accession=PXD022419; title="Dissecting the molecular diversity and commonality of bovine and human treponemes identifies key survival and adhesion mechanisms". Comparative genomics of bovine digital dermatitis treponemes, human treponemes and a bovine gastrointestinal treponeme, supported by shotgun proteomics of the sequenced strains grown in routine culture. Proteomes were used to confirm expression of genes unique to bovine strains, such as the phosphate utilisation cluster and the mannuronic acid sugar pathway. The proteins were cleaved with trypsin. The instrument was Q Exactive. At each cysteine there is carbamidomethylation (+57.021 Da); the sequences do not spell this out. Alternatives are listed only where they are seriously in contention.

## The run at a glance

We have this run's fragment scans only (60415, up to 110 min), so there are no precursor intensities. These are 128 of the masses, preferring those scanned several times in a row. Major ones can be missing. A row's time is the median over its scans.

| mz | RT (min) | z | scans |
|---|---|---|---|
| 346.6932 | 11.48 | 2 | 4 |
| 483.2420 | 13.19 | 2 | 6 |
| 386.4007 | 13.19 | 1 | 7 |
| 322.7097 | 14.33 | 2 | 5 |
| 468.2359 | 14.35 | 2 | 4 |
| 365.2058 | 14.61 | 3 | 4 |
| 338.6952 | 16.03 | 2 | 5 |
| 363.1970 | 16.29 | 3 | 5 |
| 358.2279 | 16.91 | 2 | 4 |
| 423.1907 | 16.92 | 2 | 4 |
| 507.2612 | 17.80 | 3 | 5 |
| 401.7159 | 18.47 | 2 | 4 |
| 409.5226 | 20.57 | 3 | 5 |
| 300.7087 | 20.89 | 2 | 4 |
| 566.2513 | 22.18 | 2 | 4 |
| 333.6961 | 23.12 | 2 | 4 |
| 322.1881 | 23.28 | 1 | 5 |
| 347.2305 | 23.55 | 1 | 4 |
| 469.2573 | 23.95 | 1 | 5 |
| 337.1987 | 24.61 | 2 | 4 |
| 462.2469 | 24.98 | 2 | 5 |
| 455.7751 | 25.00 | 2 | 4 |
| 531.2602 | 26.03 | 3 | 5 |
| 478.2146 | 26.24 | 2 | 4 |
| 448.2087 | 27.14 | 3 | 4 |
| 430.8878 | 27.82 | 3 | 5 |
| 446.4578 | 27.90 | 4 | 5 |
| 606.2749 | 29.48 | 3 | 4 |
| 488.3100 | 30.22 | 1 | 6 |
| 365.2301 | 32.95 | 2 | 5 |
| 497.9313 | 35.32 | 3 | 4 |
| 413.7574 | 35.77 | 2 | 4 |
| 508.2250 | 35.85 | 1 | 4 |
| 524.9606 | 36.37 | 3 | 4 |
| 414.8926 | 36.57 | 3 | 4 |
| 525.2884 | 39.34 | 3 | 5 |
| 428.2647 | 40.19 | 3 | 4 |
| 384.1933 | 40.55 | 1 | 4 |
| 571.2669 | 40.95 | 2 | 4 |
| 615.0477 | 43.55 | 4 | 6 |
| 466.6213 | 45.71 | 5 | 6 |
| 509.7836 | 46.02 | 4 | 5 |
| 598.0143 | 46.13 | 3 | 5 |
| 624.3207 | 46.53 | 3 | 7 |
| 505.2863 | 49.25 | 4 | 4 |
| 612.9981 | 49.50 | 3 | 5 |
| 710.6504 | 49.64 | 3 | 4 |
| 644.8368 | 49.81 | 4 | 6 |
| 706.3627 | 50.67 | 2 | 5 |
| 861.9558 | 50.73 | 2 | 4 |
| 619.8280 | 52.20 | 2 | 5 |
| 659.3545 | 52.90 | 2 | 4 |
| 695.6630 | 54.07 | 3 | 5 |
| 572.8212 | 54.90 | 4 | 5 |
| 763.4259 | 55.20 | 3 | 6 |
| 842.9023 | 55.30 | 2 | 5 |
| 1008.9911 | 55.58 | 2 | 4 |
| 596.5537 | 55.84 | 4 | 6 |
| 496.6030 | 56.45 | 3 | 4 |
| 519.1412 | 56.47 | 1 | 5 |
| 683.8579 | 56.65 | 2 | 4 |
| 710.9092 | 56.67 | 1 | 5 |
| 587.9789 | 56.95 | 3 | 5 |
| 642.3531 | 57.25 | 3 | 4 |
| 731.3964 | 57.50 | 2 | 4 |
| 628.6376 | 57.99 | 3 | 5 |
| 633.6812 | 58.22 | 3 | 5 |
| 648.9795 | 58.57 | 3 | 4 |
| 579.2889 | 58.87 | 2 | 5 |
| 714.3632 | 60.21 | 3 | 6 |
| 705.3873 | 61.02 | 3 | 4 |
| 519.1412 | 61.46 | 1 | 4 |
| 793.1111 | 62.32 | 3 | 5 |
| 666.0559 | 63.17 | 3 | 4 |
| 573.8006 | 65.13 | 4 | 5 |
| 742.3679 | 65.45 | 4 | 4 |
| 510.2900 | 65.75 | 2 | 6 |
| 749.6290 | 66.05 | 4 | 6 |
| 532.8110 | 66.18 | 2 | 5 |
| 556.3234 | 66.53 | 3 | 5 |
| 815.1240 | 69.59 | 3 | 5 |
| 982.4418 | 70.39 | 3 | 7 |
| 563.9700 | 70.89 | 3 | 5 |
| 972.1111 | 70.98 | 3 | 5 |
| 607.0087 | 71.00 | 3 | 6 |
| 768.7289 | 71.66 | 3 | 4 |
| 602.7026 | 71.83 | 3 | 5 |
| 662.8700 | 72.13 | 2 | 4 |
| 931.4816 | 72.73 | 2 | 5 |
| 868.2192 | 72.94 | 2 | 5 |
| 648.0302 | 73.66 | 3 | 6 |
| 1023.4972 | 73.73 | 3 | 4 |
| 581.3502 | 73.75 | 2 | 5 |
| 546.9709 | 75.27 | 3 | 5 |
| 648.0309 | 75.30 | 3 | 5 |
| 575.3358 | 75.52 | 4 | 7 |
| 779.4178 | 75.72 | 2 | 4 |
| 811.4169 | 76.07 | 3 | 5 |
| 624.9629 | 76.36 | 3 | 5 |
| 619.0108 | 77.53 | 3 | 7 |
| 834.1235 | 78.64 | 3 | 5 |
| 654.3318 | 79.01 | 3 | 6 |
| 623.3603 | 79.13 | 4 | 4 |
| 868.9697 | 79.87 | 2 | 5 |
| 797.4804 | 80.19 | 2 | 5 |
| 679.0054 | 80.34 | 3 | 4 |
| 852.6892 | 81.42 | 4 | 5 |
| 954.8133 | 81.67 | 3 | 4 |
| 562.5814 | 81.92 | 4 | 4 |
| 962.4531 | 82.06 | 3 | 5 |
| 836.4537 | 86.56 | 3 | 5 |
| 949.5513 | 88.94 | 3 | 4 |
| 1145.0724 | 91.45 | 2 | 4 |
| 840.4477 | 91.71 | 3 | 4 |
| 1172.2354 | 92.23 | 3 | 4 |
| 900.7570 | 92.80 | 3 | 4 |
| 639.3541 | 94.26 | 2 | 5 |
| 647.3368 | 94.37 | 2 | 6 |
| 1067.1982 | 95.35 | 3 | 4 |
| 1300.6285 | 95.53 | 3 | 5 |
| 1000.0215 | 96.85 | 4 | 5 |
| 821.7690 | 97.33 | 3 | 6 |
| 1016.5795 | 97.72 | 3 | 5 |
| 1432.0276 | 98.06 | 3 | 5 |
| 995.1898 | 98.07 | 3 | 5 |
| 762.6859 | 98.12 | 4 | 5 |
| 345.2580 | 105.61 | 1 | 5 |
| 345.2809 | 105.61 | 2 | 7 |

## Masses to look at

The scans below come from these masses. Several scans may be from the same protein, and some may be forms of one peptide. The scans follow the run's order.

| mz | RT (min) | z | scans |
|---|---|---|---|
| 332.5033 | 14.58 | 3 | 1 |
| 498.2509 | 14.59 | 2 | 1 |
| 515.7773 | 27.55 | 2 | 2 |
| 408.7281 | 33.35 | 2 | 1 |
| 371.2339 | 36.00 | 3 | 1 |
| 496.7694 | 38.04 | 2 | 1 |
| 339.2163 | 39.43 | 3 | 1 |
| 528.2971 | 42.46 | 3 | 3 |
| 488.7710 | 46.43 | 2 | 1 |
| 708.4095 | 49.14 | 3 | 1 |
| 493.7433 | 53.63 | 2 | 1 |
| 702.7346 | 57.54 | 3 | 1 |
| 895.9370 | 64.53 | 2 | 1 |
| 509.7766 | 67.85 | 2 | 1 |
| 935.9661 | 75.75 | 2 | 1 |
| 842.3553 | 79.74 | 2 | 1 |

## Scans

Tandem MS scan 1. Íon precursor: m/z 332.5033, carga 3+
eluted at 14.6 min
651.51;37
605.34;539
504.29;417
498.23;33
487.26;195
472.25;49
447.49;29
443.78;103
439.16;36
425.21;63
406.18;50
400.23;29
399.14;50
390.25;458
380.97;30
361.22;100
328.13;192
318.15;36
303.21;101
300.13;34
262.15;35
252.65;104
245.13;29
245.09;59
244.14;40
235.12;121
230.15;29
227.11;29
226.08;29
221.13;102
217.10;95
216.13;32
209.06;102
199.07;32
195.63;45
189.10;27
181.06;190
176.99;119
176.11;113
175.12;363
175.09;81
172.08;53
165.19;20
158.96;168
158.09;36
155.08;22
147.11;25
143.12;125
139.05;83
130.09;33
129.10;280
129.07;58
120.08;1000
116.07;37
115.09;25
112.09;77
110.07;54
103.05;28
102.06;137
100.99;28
Proposed sequence: ENFTNSKR
P(correct): 0.99
Interpreted peaks:
a1: 102.06
R-NH3 immonium: 112.09
F immonium: 120.08
y1-NH3: 158.09
y1: 175.12
y3^2: 195.63
int. SK: 216.13
b2-H2O: 226.08
y4-NH3^2: 244.14
y4^2: 252.65
y2: 303.21
y3: 390.25
y7-NH3^2: 425.21
y4-NH3: 487.26
y4: 504.29
y5: 605.34

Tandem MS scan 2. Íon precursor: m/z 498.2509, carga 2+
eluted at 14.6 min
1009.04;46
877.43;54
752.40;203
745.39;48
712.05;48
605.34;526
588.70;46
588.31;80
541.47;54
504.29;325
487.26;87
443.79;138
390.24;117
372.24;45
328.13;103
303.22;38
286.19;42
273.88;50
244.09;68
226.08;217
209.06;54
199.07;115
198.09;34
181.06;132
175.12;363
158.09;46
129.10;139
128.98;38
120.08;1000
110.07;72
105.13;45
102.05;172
The same neutral mass as scan 1, in a different charge state and at about the same time. The peaks in common include scan 1's y1, y2, y3, y4 and y5.
Proposed sequence: ENFTNSKR
P(correct): 0.99
Interpreted peaks:
a1: 102.05
F immonium: 120.08
y1-NH3: 158.09
y1: 175.12
b2-H2O: 226.08
b2: 244.09
y2-NH3: 286.19
y2: 303.22
y3-H2O: 372.24
y3: 390.24
y4-NH3: 487.26
y4: 504.29
y5-NH3: 588.31
y5: 605.34
y6: 752.40

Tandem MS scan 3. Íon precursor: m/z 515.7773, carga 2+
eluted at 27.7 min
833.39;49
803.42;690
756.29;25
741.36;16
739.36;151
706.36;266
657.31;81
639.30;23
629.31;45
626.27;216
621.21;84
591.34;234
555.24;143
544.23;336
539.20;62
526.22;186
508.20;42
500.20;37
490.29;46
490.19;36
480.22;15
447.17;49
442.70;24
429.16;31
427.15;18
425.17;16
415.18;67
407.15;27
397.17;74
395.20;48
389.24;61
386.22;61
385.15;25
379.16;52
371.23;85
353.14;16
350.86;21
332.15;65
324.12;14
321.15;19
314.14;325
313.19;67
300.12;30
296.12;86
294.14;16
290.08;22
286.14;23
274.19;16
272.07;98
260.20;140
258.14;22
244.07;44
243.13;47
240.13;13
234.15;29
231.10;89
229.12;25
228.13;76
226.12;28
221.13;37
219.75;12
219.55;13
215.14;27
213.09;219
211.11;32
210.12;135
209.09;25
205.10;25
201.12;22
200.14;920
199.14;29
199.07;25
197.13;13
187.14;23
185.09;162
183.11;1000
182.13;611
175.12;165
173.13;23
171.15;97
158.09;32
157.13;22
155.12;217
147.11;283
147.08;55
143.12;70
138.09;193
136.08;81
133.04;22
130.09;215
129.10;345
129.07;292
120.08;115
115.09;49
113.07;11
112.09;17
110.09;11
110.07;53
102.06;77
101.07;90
Proposed sequence: QVPDTTEIK
P(correct): 0.99
Interpreted peaks:
a1: 101.07
E immonium: 102.06
y1-H2O: 129.10
y1-NH3: 130.09
y1: 147.11
a2: 200.14
b2-H2O: 210.12
b2-NH3: 211.11
b2: 228.13
y2: 260.20
int. PDT-H2O: 296.12
int. PDT: 314.14
int. TTE: 332.15
y3-H2O: 371.23
y3: 389.24
int. PDTT: 415.18
int. DTTE: 447.17
y4: 490.29
int. PDTTE: 544.23
y5: 591.34
int. PDTTEI: 657.31
y6: 706.36
y7: 803.42
Probable second peptide in the scan: ECLACGYR (2+, m/z 514.72): y1 175.12, b2 290.08, y3 395.20, y4 555.24, y5 626.27, y6 739.36

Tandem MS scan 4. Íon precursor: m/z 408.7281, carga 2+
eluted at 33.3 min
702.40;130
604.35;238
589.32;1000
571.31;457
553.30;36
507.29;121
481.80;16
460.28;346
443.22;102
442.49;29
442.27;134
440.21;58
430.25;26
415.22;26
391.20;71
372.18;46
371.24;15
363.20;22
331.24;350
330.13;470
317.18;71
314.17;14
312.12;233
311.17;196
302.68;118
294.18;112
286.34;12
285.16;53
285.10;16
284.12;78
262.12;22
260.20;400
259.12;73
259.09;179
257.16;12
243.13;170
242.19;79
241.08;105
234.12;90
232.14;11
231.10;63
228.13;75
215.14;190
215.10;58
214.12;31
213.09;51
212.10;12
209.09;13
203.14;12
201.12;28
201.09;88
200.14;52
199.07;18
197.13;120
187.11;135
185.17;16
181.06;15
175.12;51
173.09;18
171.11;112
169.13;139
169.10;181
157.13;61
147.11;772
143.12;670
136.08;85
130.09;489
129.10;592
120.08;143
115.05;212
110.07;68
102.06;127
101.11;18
Proposed sequence: GGLEEALK
P(correct): 0.99
Interpreted peaks:
K immonium: 101.11
E immonium: 102.06
b2: 115.05
y1-H2O: 129.10
y1-NH3: 130.09
int. GL-CO: 143.12
y1: 147.11
int. GL: 171.11
int. EA-CO: 173.09
a3: 200.14
int. EA: 201.09
int. LE-CO: 215.14
b3: 228.13
int. EE-CO: 231.10
int. EE-H2O: 241.08
y2-H2O: 242.19
int. LE: 243.13
int. EE: 259.09
y2: 260.20
int. EEA-H2O: 312.12
int. EAL: 314.17
int. EEA: 330.13
y3: 331.24
int. LEE: 372.18
y4-H2O: 442.27
int. LEEA: 443.22
y4: 460.28
y5-H2O: 571.31
y5: 589.32
y6: 702.40

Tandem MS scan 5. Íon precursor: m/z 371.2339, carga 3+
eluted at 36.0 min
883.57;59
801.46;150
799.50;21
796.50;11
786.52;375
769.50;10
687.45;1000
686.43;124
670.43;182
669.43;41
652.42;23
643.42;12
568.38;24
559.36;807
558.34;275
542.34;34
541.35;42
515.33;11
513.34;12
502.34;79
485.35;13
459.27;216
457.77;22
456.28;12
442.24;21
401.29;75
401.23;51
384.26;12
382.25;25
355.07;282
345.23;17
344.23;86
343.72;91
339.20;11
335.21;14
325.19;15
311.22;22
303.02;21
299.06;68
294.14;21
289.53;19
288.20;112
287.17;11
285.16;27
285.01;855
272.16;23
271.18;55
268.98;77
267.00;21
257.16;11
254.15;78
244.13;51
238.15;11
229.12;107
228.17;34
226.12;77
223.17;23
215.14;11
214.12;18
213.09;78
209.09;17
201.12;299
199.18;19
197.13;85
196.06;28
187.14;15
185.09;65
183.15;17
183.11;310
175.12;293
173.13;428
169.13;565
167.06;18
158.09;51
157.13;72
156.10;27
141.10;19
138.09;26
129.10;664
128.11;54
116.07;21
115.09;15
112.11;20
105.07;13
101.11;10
Proposed sequence: LDPVKGTLIR
P(correct): 0.99
Interpreted peaks:
K immonium: 101.11
y1-NH3: 158.09
int. PV-CO: 169.13
y1: 175.12
int. DP-CO: 185.09
int. TL-CO: 187.14
int. PV: 197.13
a2: 201.12
int. DP: 213.09
int. TL: 215.14
int. VK: 228.17
b2: 229.12
int. GTL-H2O: 254.15
y2-NH3: 271.18
int. GTL: 272.16
int. KGT: 287.17
y2: 288.20
y6^2: 344.23
int. PVKG: 382.25
y3-NH3: 384.26
y3: 401.29
y4: 502.34
y5-H2O: 541.35
y5-NH3: 542.34
y5: 559.36
y6-NH3: 670.43
y6: 687.45
y7-NH3: 769.50
y7: 786.52
y8: 883.57
Probable second peptide in the scan: SIIDKVNAVR (3+, m/z 372.23): y3 345.23, y4 459.27, y5 558.34, y6 686.43, y7 801.46

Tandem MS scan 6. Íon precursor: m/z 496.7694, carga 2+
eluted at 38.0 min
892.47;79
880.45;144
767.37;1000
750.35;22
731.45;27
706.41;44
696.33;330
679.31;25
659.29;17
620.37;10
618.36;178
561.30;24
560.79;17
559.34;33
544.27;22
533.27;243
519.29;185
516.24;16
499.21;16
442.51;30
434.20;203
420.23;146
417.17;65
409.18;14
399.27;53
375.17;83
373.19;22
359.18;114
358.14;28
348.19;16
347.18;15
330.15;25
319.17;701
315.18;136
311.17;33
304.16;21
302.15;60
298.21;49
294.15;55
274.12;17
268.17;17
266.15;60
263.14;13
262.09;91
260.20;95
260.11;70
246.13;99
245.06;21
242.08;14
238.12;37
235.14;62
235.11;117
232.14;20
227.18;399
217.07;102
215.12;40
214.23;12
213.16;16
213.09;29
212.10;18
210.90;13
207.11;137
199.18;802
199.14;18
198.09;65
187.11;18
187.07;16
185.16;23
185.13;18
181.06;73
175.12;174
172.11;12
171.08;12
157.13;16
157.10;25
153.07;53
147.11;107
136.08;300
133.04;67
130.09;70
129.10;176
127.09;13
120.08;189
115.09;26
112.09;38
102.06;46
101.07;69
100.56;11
Proposed sequence: M(ox)NIVVCIK
P(correct): 0.90
Interpreted peaks:
y1-H2O: 129.10
y1-NH3: 130.09
C(cam) immonium: 133.04
y1: 147.11
b2-CH4SO: 198.09
b2-NH3: 245.06
y2: 260.20
b2: 262.09
b3-CH4SO: 311.17
a3: 347.18
b3-NH3: 358.14
b3: 375.17
y3: 420.23
y4: 519.29
y5: 618.36
y6: 731.45
Probable second peptide in the scan: LLAYVDSGR (2+, m/z 497.27): y1 175.12, b2 227.18, y2 232.14, b3 298.21, y3 319.17, y4 434.20, y5 533.27, y6 696.33, y7 767.37

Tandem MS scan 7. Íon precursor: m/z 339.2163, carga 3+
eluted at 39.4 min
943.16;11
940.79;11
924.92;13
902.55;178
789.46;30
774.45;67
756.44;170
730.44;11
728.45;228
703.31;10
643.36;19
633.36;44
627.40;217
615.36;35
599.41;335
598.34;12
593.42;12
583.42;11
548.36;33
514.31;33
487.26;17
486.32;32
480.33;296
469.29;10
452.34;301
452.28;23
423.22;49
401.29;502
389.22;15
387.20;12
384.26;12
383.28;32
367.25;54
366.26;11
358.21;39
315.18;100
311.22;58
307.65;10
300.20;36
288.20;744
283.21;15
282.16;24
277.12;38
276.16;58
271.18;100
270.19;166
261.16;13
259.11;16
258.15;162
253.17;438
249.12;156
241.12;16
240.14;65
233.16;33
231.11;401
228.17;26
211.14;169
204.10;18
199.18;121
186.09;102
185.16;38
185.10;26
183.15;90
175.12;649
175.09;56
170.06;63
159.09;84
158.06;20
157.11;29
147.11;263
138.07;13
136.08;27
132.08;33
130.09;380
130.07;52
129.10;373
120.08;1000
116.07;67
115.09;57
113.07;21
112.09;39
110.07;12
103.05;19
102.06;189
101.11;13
Proposed sequence: ILRPLFEK
P(correct): 0.99
Interpreted peaks:
K immonium: 101.11
E immonium: 102.06
R-NH3 immonium: 112.09
F immonium: 120.08
y1-H2O: 129.10
y2-NH3^2: 130.07
y1-NH3: 130.09
y1: 147.11
a2: 199.18
y2-H2O: 258.15
y2: 276.16
b5-H2O^2: 288.20
int. PLF: 358.21
int. LRP: 367.25
b3: 383.28
y3: 423.22
a4: 452.34
b4: 480.33
int. PLFE: 487.26
int. RPLF: 514.31
y5: 633.36
y6: 789.46
y7: 902.55

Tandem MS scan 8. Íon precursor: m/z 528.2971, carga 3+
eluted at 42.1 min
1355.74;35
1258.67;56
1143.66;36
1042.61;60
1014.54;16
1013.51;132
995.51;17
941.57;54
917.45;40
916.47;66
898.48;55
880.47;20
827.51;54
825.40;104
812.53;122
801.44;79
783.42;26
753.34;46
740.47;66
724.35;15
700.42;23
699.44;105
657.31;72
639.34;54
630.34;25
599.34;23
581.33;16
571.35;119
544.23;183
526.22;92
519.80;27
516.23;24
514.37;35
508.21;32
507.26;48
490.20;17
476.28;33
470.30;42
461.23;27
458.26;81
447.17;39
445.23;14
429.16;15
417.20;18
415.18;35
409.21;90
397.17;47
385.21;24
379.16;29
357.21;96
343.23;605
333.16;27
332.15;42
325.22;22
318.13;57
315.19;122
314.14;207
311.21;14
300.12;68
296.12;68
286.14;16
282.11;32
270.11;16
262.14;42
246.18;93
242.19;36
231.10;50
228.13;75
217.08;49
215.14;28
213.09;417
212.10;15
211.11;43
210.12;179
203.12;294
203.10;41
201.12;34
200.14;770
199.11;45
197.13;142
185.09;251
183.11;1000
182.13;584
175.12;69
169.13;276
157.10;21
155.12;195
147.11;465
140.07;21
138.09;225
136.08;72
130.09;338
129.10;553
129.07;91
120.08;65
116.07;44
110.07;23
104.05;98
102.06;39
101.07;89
Compared with scan 3, the neutral mass is about 552.33 Da heavier. Shared peaks include scan 3's b2 and y1. Shifted by that mass: that scan's y2 to 812.53 (y7 here), y3 to 941.57 (y8 here), y4 to 1042.61 (y9 here), y5 to 1143.66 (y10 here), y7 to 1355.74 (y12 here).
Proposed sequence: QVPDTTEIKLDPVK
P(correct): 0.99
Interpreted peaks:
a1: 101.07
E immonium: 102.06
y1-H2O: 129.10
y1-NH3: 130.09
y1: 147.11
a2: 200.14
b2-H2O: 210.12
b2-NH3: 211.11
b2: 228.13
y2: 246.18
int. PDT-H2O: 296.12
int. DTT-H2O: 300.12
int. PDT: 314.14
int. DTT: 318.13
y3-H2O: 325.22
int. TTE: 332.15
y3: 343.23
int. KLD: 357.21
int. PDTT: 415.18
int. TTEI: 445.23
int. DTTE: 447.17
y4: 458.26
int. IKLD: 470.30
int. PDTTE: 544.23
y5: 571.35
int. PDTTEI: 657.31
y6: 699.44
b7-H2O: 753.34
y7: 812.53
y8: 941.57
b9-NH3: 995.51
y9: 1042.61
y10: 1143.66
y12: 1355.74

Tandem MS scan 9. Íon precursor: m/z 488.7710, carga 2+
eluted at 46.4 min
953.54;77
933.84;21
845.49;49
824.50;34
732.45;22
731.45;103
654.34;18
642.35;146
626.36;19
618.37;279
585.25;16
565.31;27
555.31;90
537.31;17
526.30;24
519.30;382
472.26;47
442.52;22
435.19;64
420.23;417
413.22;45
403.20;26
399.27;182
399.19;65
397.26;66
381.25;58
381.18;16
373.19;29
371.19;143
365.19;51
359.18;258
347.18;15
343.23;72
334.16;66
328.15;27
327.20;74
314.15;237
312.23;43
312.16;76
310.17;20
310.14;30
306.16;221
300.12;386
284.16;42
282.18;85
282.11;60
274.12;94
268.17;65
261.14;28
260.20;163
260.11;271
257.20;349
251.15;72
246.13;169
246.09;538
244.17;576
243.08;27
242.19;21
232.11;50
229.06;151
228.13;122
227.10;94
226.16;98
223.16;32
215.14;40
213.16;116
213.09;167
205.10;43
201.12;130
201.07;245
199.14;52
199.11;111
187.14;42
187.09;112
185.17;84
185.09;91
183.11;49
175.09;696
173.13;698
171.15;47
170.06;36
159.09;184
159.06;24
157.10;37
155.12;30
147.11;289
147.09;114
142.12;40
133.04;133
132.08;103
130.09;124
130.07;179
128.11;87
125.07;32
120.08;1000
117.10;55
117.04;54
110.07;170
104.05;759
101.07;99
Against scan 6, this peptide measures about 16.00 Da lighter. Shared peaks include that scan's y1, y2, y3, y4, y5 and y6. Shifted by that mass: that scan's b2 to 246.09, b3 to 359.18.
Proposed sequence: MNIVVCIK
P(correct): 0.99
Interpreted peaks:
M immonium: 104.05
y1-NH3: 130.09
C(cam) immonium: 133.04
y1: 147.11
b2-NH3: 229.06
y2-H2O: 242.19
b2: 246.09
y2: 260.20
int. IVV: 312.23
int. NIV: 327.20
b3: 359.18
int. VCI: 373.19
y3-NH3: 403.20
y3: 420.23
int. IVVC: 472.26
y4: 519.30
y5: 618.37
y6: 731.45
y7: 845.49

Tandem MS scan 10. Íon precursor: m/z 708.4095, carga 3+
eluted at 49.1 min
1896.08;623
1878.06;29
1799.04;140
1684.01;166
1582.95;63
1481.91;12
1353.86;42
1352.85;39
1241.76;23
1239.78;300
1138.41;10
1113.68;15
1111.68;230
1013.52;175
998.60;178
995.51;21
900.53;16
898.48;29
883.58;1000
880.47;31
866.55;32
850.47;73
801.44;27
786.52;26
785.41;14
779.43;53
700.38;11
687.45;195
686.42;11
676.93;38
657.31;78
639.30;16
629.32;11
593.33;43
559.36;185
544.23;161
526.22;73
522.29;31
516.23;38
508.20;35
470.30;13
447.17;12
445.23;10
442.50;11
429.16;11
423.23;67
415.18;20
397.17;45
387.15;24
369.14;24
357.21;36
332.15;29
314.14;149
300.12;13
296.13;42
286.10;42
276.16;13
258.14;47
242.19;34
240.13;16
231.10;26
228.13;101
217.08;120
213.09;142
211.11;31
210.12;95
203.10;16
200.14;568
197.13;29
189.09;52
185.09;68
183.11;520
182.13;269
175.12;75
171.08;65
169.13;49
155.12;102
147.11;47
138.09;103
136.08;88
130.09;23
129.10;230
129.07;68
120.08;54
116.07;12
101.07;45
Compared with scan 8, the neutral mass is about 540.34 Da heavier. The peaks in common include scan 8's b2. Moved by the same mass: that scan's y1 to 687.45 (y6 here), y2 to 786.52 (y7 here), y3 to 883.58 (y8 here), y4 to 998.60 (y9 here), y5 to 1111.68 (y10 here).
Proposed sequence: QVPDTTEIKLDPVKGTLIR
P(correct): 0.99
Interpreted peaks:
a1: 101.07
int. VP-CO: 169.13
y1: 175.12
int. PD-CO: 185.09
int. VP: 197.13
a2: 200.14
int. TT: 203.10
b2-H2O: 210.12
b2-NH3: 211.11
int. PD: 213.09
b2: 228.13
int. TE: 231.10
int. IK: 242.19
int. PDT: 314.14
int. TTE: 332.15
int. KLD: 357.21
int. PDTT: 415.18
int. TTEI: 445.23
int. DTTE: 447.17
int. IKLD: 470.30
int. PDTTE: 544.23
y5: 559.36
int. PDTTEI: 657.31
y12^2: 676.93
y6: 687.45
y7: 786.52
y8-NH3: 866.55
y8: 883.58
b9-NH3: 995.51
y9: 998.60
y10: 1111.68
y11: 1239.78
y13: 1481.91
y14: 1582.95
y15: 1684.01
y16: 1799.04
y17-H2O: 1878.06
y17: 1896.08
Probable second peptide in the scan: TDSTYASVAVFEK (2+, m/z 709.35): y1 147.11, b2 217.08, y2 276.16, y3 423.23, y4 522.29, y5 593.33, y7 779.43, y8 850.47

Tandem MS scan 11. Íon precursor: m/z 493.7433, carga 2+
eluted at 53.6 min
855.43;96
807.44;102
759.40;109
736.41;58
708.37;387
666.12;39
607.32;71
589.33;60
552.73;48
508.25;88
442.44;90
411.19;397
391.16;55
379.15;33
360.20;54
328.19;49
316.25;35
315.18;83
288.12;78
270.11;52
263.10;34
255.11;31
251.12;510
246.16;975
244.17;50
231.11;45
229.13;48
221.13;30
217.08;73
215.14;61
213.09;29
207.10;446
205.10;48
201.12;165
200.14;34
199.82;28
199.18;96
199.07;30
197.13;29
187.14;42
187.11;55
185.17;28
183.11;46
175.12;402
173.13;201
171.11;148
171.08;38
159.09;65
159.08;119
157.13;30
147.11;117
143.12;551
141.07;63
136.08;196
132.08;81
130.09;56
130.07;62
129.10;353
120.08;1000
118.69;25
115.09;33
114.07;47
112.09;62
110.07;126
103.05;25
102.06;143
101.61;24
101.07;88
Proposed sequence: MFTVFDAR
P(correct): 0.99
Interpreted peaks:
R-NH3 immonium: 112.09
F immonium: 120.08
y1: 175.12
y2-NH3: 229.13
y2: 246.16
a2: 251.12
y4: 508.25
y5: 607.32
y6: 708.37
y7: 855.43

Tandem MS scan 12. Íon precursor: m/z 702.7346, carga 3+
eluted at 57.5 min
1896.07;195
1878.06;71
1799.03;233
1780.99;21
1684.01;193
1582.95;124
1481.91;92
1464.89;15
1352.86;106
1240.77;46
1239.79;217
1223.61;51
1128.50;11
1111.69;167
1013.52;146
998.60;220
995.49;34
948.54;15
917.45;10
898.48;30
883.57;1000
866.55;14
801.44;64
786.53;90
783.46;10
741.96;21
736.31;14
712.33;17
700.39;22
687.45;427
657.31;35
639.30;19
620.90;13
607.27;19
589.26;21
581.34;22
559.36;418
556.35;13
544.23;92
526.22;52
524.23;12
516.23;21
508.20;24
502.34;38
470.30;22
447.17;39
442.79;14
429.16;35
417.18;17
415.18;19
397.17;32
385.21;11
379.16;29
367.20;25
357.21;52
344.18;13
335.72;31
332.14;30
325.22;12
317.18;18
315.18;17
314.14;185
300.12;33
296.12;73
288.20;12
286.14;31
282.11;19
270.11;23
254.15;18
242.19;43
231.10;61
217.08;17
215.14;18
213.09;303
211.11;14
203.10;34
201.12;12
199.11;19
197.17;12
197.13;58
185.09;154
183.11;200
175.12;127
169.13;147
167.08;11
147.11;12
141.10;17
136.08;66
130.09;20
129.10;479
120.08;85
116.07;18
Against scan 10, the neutral mass is about 17.02 Da lighter. Recurring here: scan 10's y9, y10, y11, y13, y14, y15, y16 and y17. Moved by the same mass: that scan's b2 to 211.11.
Proposed sequence: (pyro)-QVPDTTEIKLDPVKGTLIR
P(correct): 0.99
Interpreted peaks:
int. VP-CO: 169.13
y1: 175.12
a2: 183.11
int. PD-CO: 185.09
int. VP: 197.13
int. TT: 203.10
b2: 211.11
int. PD: 213.09
int. TL: 215.14
int. DT: 217.08
int. TE: 231.10
int. IK: 242.19
y2: 288.20
int. PDT-H2O: 296.12
int. PDT: 314.14
int. PVK: 325.22
int. TTE: 332.14
y6-NH3^2: 335.72
int. TEI: 344.18
int. KLD: 357.21
int. PDTT: 415.18
int. DTTE: 447.17
int. IKLD: 470.30
y4: 502.34
b5: 524.23
int. PDTTE: 544.23
y10^2: 556.35
y5: 559.36
b6-H2O: 607.27
int. PDTTEI: 657.31
y6: 687.45
b7-H2O: 736.31
y14-NH3^2: 783.46
y7: 786.53
y8-NH3: 866.55
y8: 883.57
y17^2: 948.54
y9: 998.60
y10: 1111.69
b11: 1223.61
y11: 1239.79
y12: 1352.86
y13-NH3: 1464.89
y13: 1481.91
y14: 1582.95
y15: 1684.01
y16: 1799.03
y17-H2O: 1878.06
y17: 1896.07

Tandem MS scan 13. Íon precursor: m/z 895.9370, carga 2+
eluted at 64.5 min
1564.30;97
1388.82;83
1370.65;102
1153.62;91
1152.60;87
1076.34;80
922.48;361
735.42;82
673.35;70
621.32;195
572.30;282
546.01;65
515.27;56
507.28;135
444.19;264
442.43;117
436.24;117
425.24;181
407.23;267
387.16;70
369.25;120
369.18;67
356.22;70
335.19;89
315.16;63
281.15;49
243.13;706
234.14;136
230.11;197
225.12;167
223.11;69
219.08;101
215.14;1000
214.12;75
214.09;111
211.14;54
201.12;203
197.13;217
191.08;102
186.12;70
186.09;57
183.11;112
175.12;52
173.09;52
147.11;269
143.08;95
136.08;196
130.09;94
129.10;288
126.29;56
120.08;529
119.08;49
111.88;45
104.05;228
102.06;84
Proposed sequence: no confident match
Several fragments fit a peptide of similar m/z: ELISM(ox)FMSTINATTSK (2+, m/z 895.44): y1 147.11, y2 234.14, b2 243.13, y3 335.19, b3 356.22, y4 436.24, y5 507.28, y6 621.32, y9 922.48

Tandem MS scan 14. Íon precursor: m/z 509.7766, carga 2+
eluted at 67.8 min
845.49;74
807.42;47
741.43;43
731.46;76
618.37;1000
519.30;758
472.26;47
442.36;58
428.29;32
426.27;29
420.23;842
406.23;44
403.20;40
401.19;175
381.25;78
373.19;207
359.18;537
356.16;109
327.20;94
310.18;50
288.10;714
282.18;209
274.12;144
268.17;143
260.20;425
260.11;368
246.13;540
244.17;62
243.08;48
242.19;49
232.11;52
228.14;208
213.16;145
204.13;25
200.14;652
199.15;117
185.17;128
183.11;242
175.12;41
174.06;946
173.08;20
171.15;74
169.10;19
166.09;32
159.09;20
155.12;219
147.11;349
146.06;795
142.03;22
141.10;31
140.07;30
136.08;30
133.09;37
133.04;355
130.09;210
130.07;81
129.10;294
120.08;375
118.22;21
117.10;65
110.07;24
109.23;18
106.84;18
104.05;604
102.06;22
Relative to scan 9, the neutral mass is about 42.01 Da heavier. Shared peaks include scan 9's y1, y2, y3, y4, y5, y6 and y7. Shifted by that mass: scan 9's b2 to 288.10, b3 to 401.19.
Proposed sequence: (ac)-MNIVVCIK
P(correct): 0.99
Interpreted peaks:
M immonium: 104.05
y1-H2O: 129.10
y1-NH3: 130.09
C(cam) immonium: 133.04
a1: 146.06
y1: 147.11
int. VV-CO: 171.15
b1: 174.06
int. IV-CO: 185.17
int. VV: 199.15
int. NI-CO: 200.14
int. IV: 213.16
int. NI: 228.14
y2-H2O: 242.19
int. CI-CO: 246.13
a2: 260.11
y2: 260.20
int. CI: 274.12
b2: 288.10
int. NIV: 327.20
int. VVC: 359.18
a3: 373.19
b3: 401.19
y3-NH3: 403.20
y3: 420.23
int. NIVV: 426.27
int. IVVC: 472.26
y4: 519.30
y5: 618.37
y6: 731.46
y7: 845.49

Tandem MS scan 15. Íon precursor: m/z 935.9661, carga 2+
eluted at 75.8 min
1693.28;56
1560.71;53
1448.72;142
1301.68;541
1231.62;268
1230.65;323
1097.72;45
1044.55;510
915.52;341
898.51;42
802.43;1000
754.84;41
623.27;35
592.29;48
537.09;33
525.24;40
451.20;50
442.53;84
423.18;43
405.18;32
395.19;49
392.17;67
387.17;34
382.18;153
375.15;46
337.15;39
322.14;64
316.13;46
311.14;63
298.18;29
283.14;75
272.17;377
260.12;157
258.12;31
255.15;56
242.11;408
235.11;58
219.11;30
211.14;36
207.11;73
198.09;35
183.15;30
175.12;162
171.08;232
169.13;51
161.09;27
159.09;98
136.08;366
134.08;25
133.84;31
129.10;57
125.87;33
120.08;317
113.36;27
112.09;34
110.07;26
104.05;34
Proposed sequence: TSAYFAWEIPLSIGCR
P(correct): 0.99
Interpreted peaks:
R-NH3 immonium: 112.09
F immonium: 120.08
Y immonium: 136.08
W immonium: 159.09
a2: 161.09
b2-H2O: 171.08
y1: 175.12
int. IP-CO: 183.15
int. AY-CO: 207.11
int. IP: 211.14
int. FA: 219.11
int. AY: 235.11
b3-H2O: 242.11
int. AW: 258.12
b3: 260.12
int. YF-CO: 283.14
int. PLS: 298.18
int. YF: 311.14
int. WE: 316.13
int. SAY: 322.14
y3-NH3: 375.15
int. AYF: 382.18
int. AWE: 387.17
y3: 392.17
a4: 395.19
b4-H2O: 405.18
b4: 423.18
y5: 592.29
y7: 802.43
y8: 915.52
y9: 1044.55
y10: 1230.65
y11: 1301.68
y12: 1448.72

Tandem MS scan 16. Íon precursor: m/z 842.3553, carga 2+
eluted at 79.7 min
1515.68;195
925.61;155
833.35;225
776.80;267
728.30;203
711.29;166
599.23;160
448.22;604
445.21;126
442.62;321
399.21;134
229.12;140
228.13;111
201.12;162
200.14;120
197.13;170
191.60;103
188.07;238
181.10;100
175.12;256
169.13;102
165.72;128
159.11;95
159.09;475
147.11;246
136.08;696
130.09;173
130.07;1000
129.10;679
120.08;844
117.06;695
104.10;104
Proposed sequence: unknown

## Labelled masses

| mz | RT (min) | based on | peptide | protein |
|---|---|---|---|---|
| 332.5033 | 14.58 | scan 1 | ENFTNSKR | Uncharacterized protein (A0A0B7GTC2) |
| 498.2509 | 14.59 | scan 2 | ENFTNSKR | Uncharacterized protein (A0A0B7GTC2) |
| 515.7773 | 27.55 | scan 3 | QVPDTTEIK | etfB |
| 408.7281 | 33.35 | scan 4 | GGLEEALK | etfB |
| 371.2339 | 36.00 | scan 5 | LDPVKGTLIR | etfB |
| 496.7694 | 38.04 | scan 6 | M(ox)NIVVCIK | etfB |
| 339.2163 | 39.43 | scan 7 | ILRPLFEK | Uncharacterized protein (A0A0B7GTC2) |
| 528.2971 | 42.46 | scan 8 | QVPDTTEIKLDPVK | etfB |
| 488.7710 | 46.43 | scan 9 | MNIVVCIK | etfB |
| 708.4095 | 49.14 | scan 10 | QVPDTTEIKLDPVKGTLIR | etfB |
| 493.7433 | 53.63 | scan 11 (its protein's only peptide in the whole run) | MFTVFDAR | prmC (rests on one peptide) |
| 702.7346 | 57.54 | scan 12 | (pyro)-QVPDTTEIKLDPVKGTLIR | etfB |
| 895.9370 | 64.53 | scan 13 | unlabelled | - |
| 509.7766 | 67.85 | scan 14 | (ac)-MNIVVCIK | etfB |
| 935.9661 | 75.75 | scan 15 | TSAYFAWEIPLSIGCR | DUF3575 domain-containing protein (A0AAE6IX44) |
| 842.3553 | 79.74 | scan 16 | unlabelled | - |

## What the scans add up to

- Scans 1, 2 and 7: 2 peptides of Uncharacterized protein (FUT82_04350, A0A0B7GTC2, Treponema phagedenis). These scans cover residues 6-13 and 148-155 of its 174 residues.
- Scans 3, 4, 5, 6, 8, 9, 10, 12 and 14: 6 peptides of Electron transfer flavoprotein subunit beta (etfB, A0A0B7GYW9, Treponema phagedenis). These scans cover residues 1-27 and 40-47 of its 261 residues.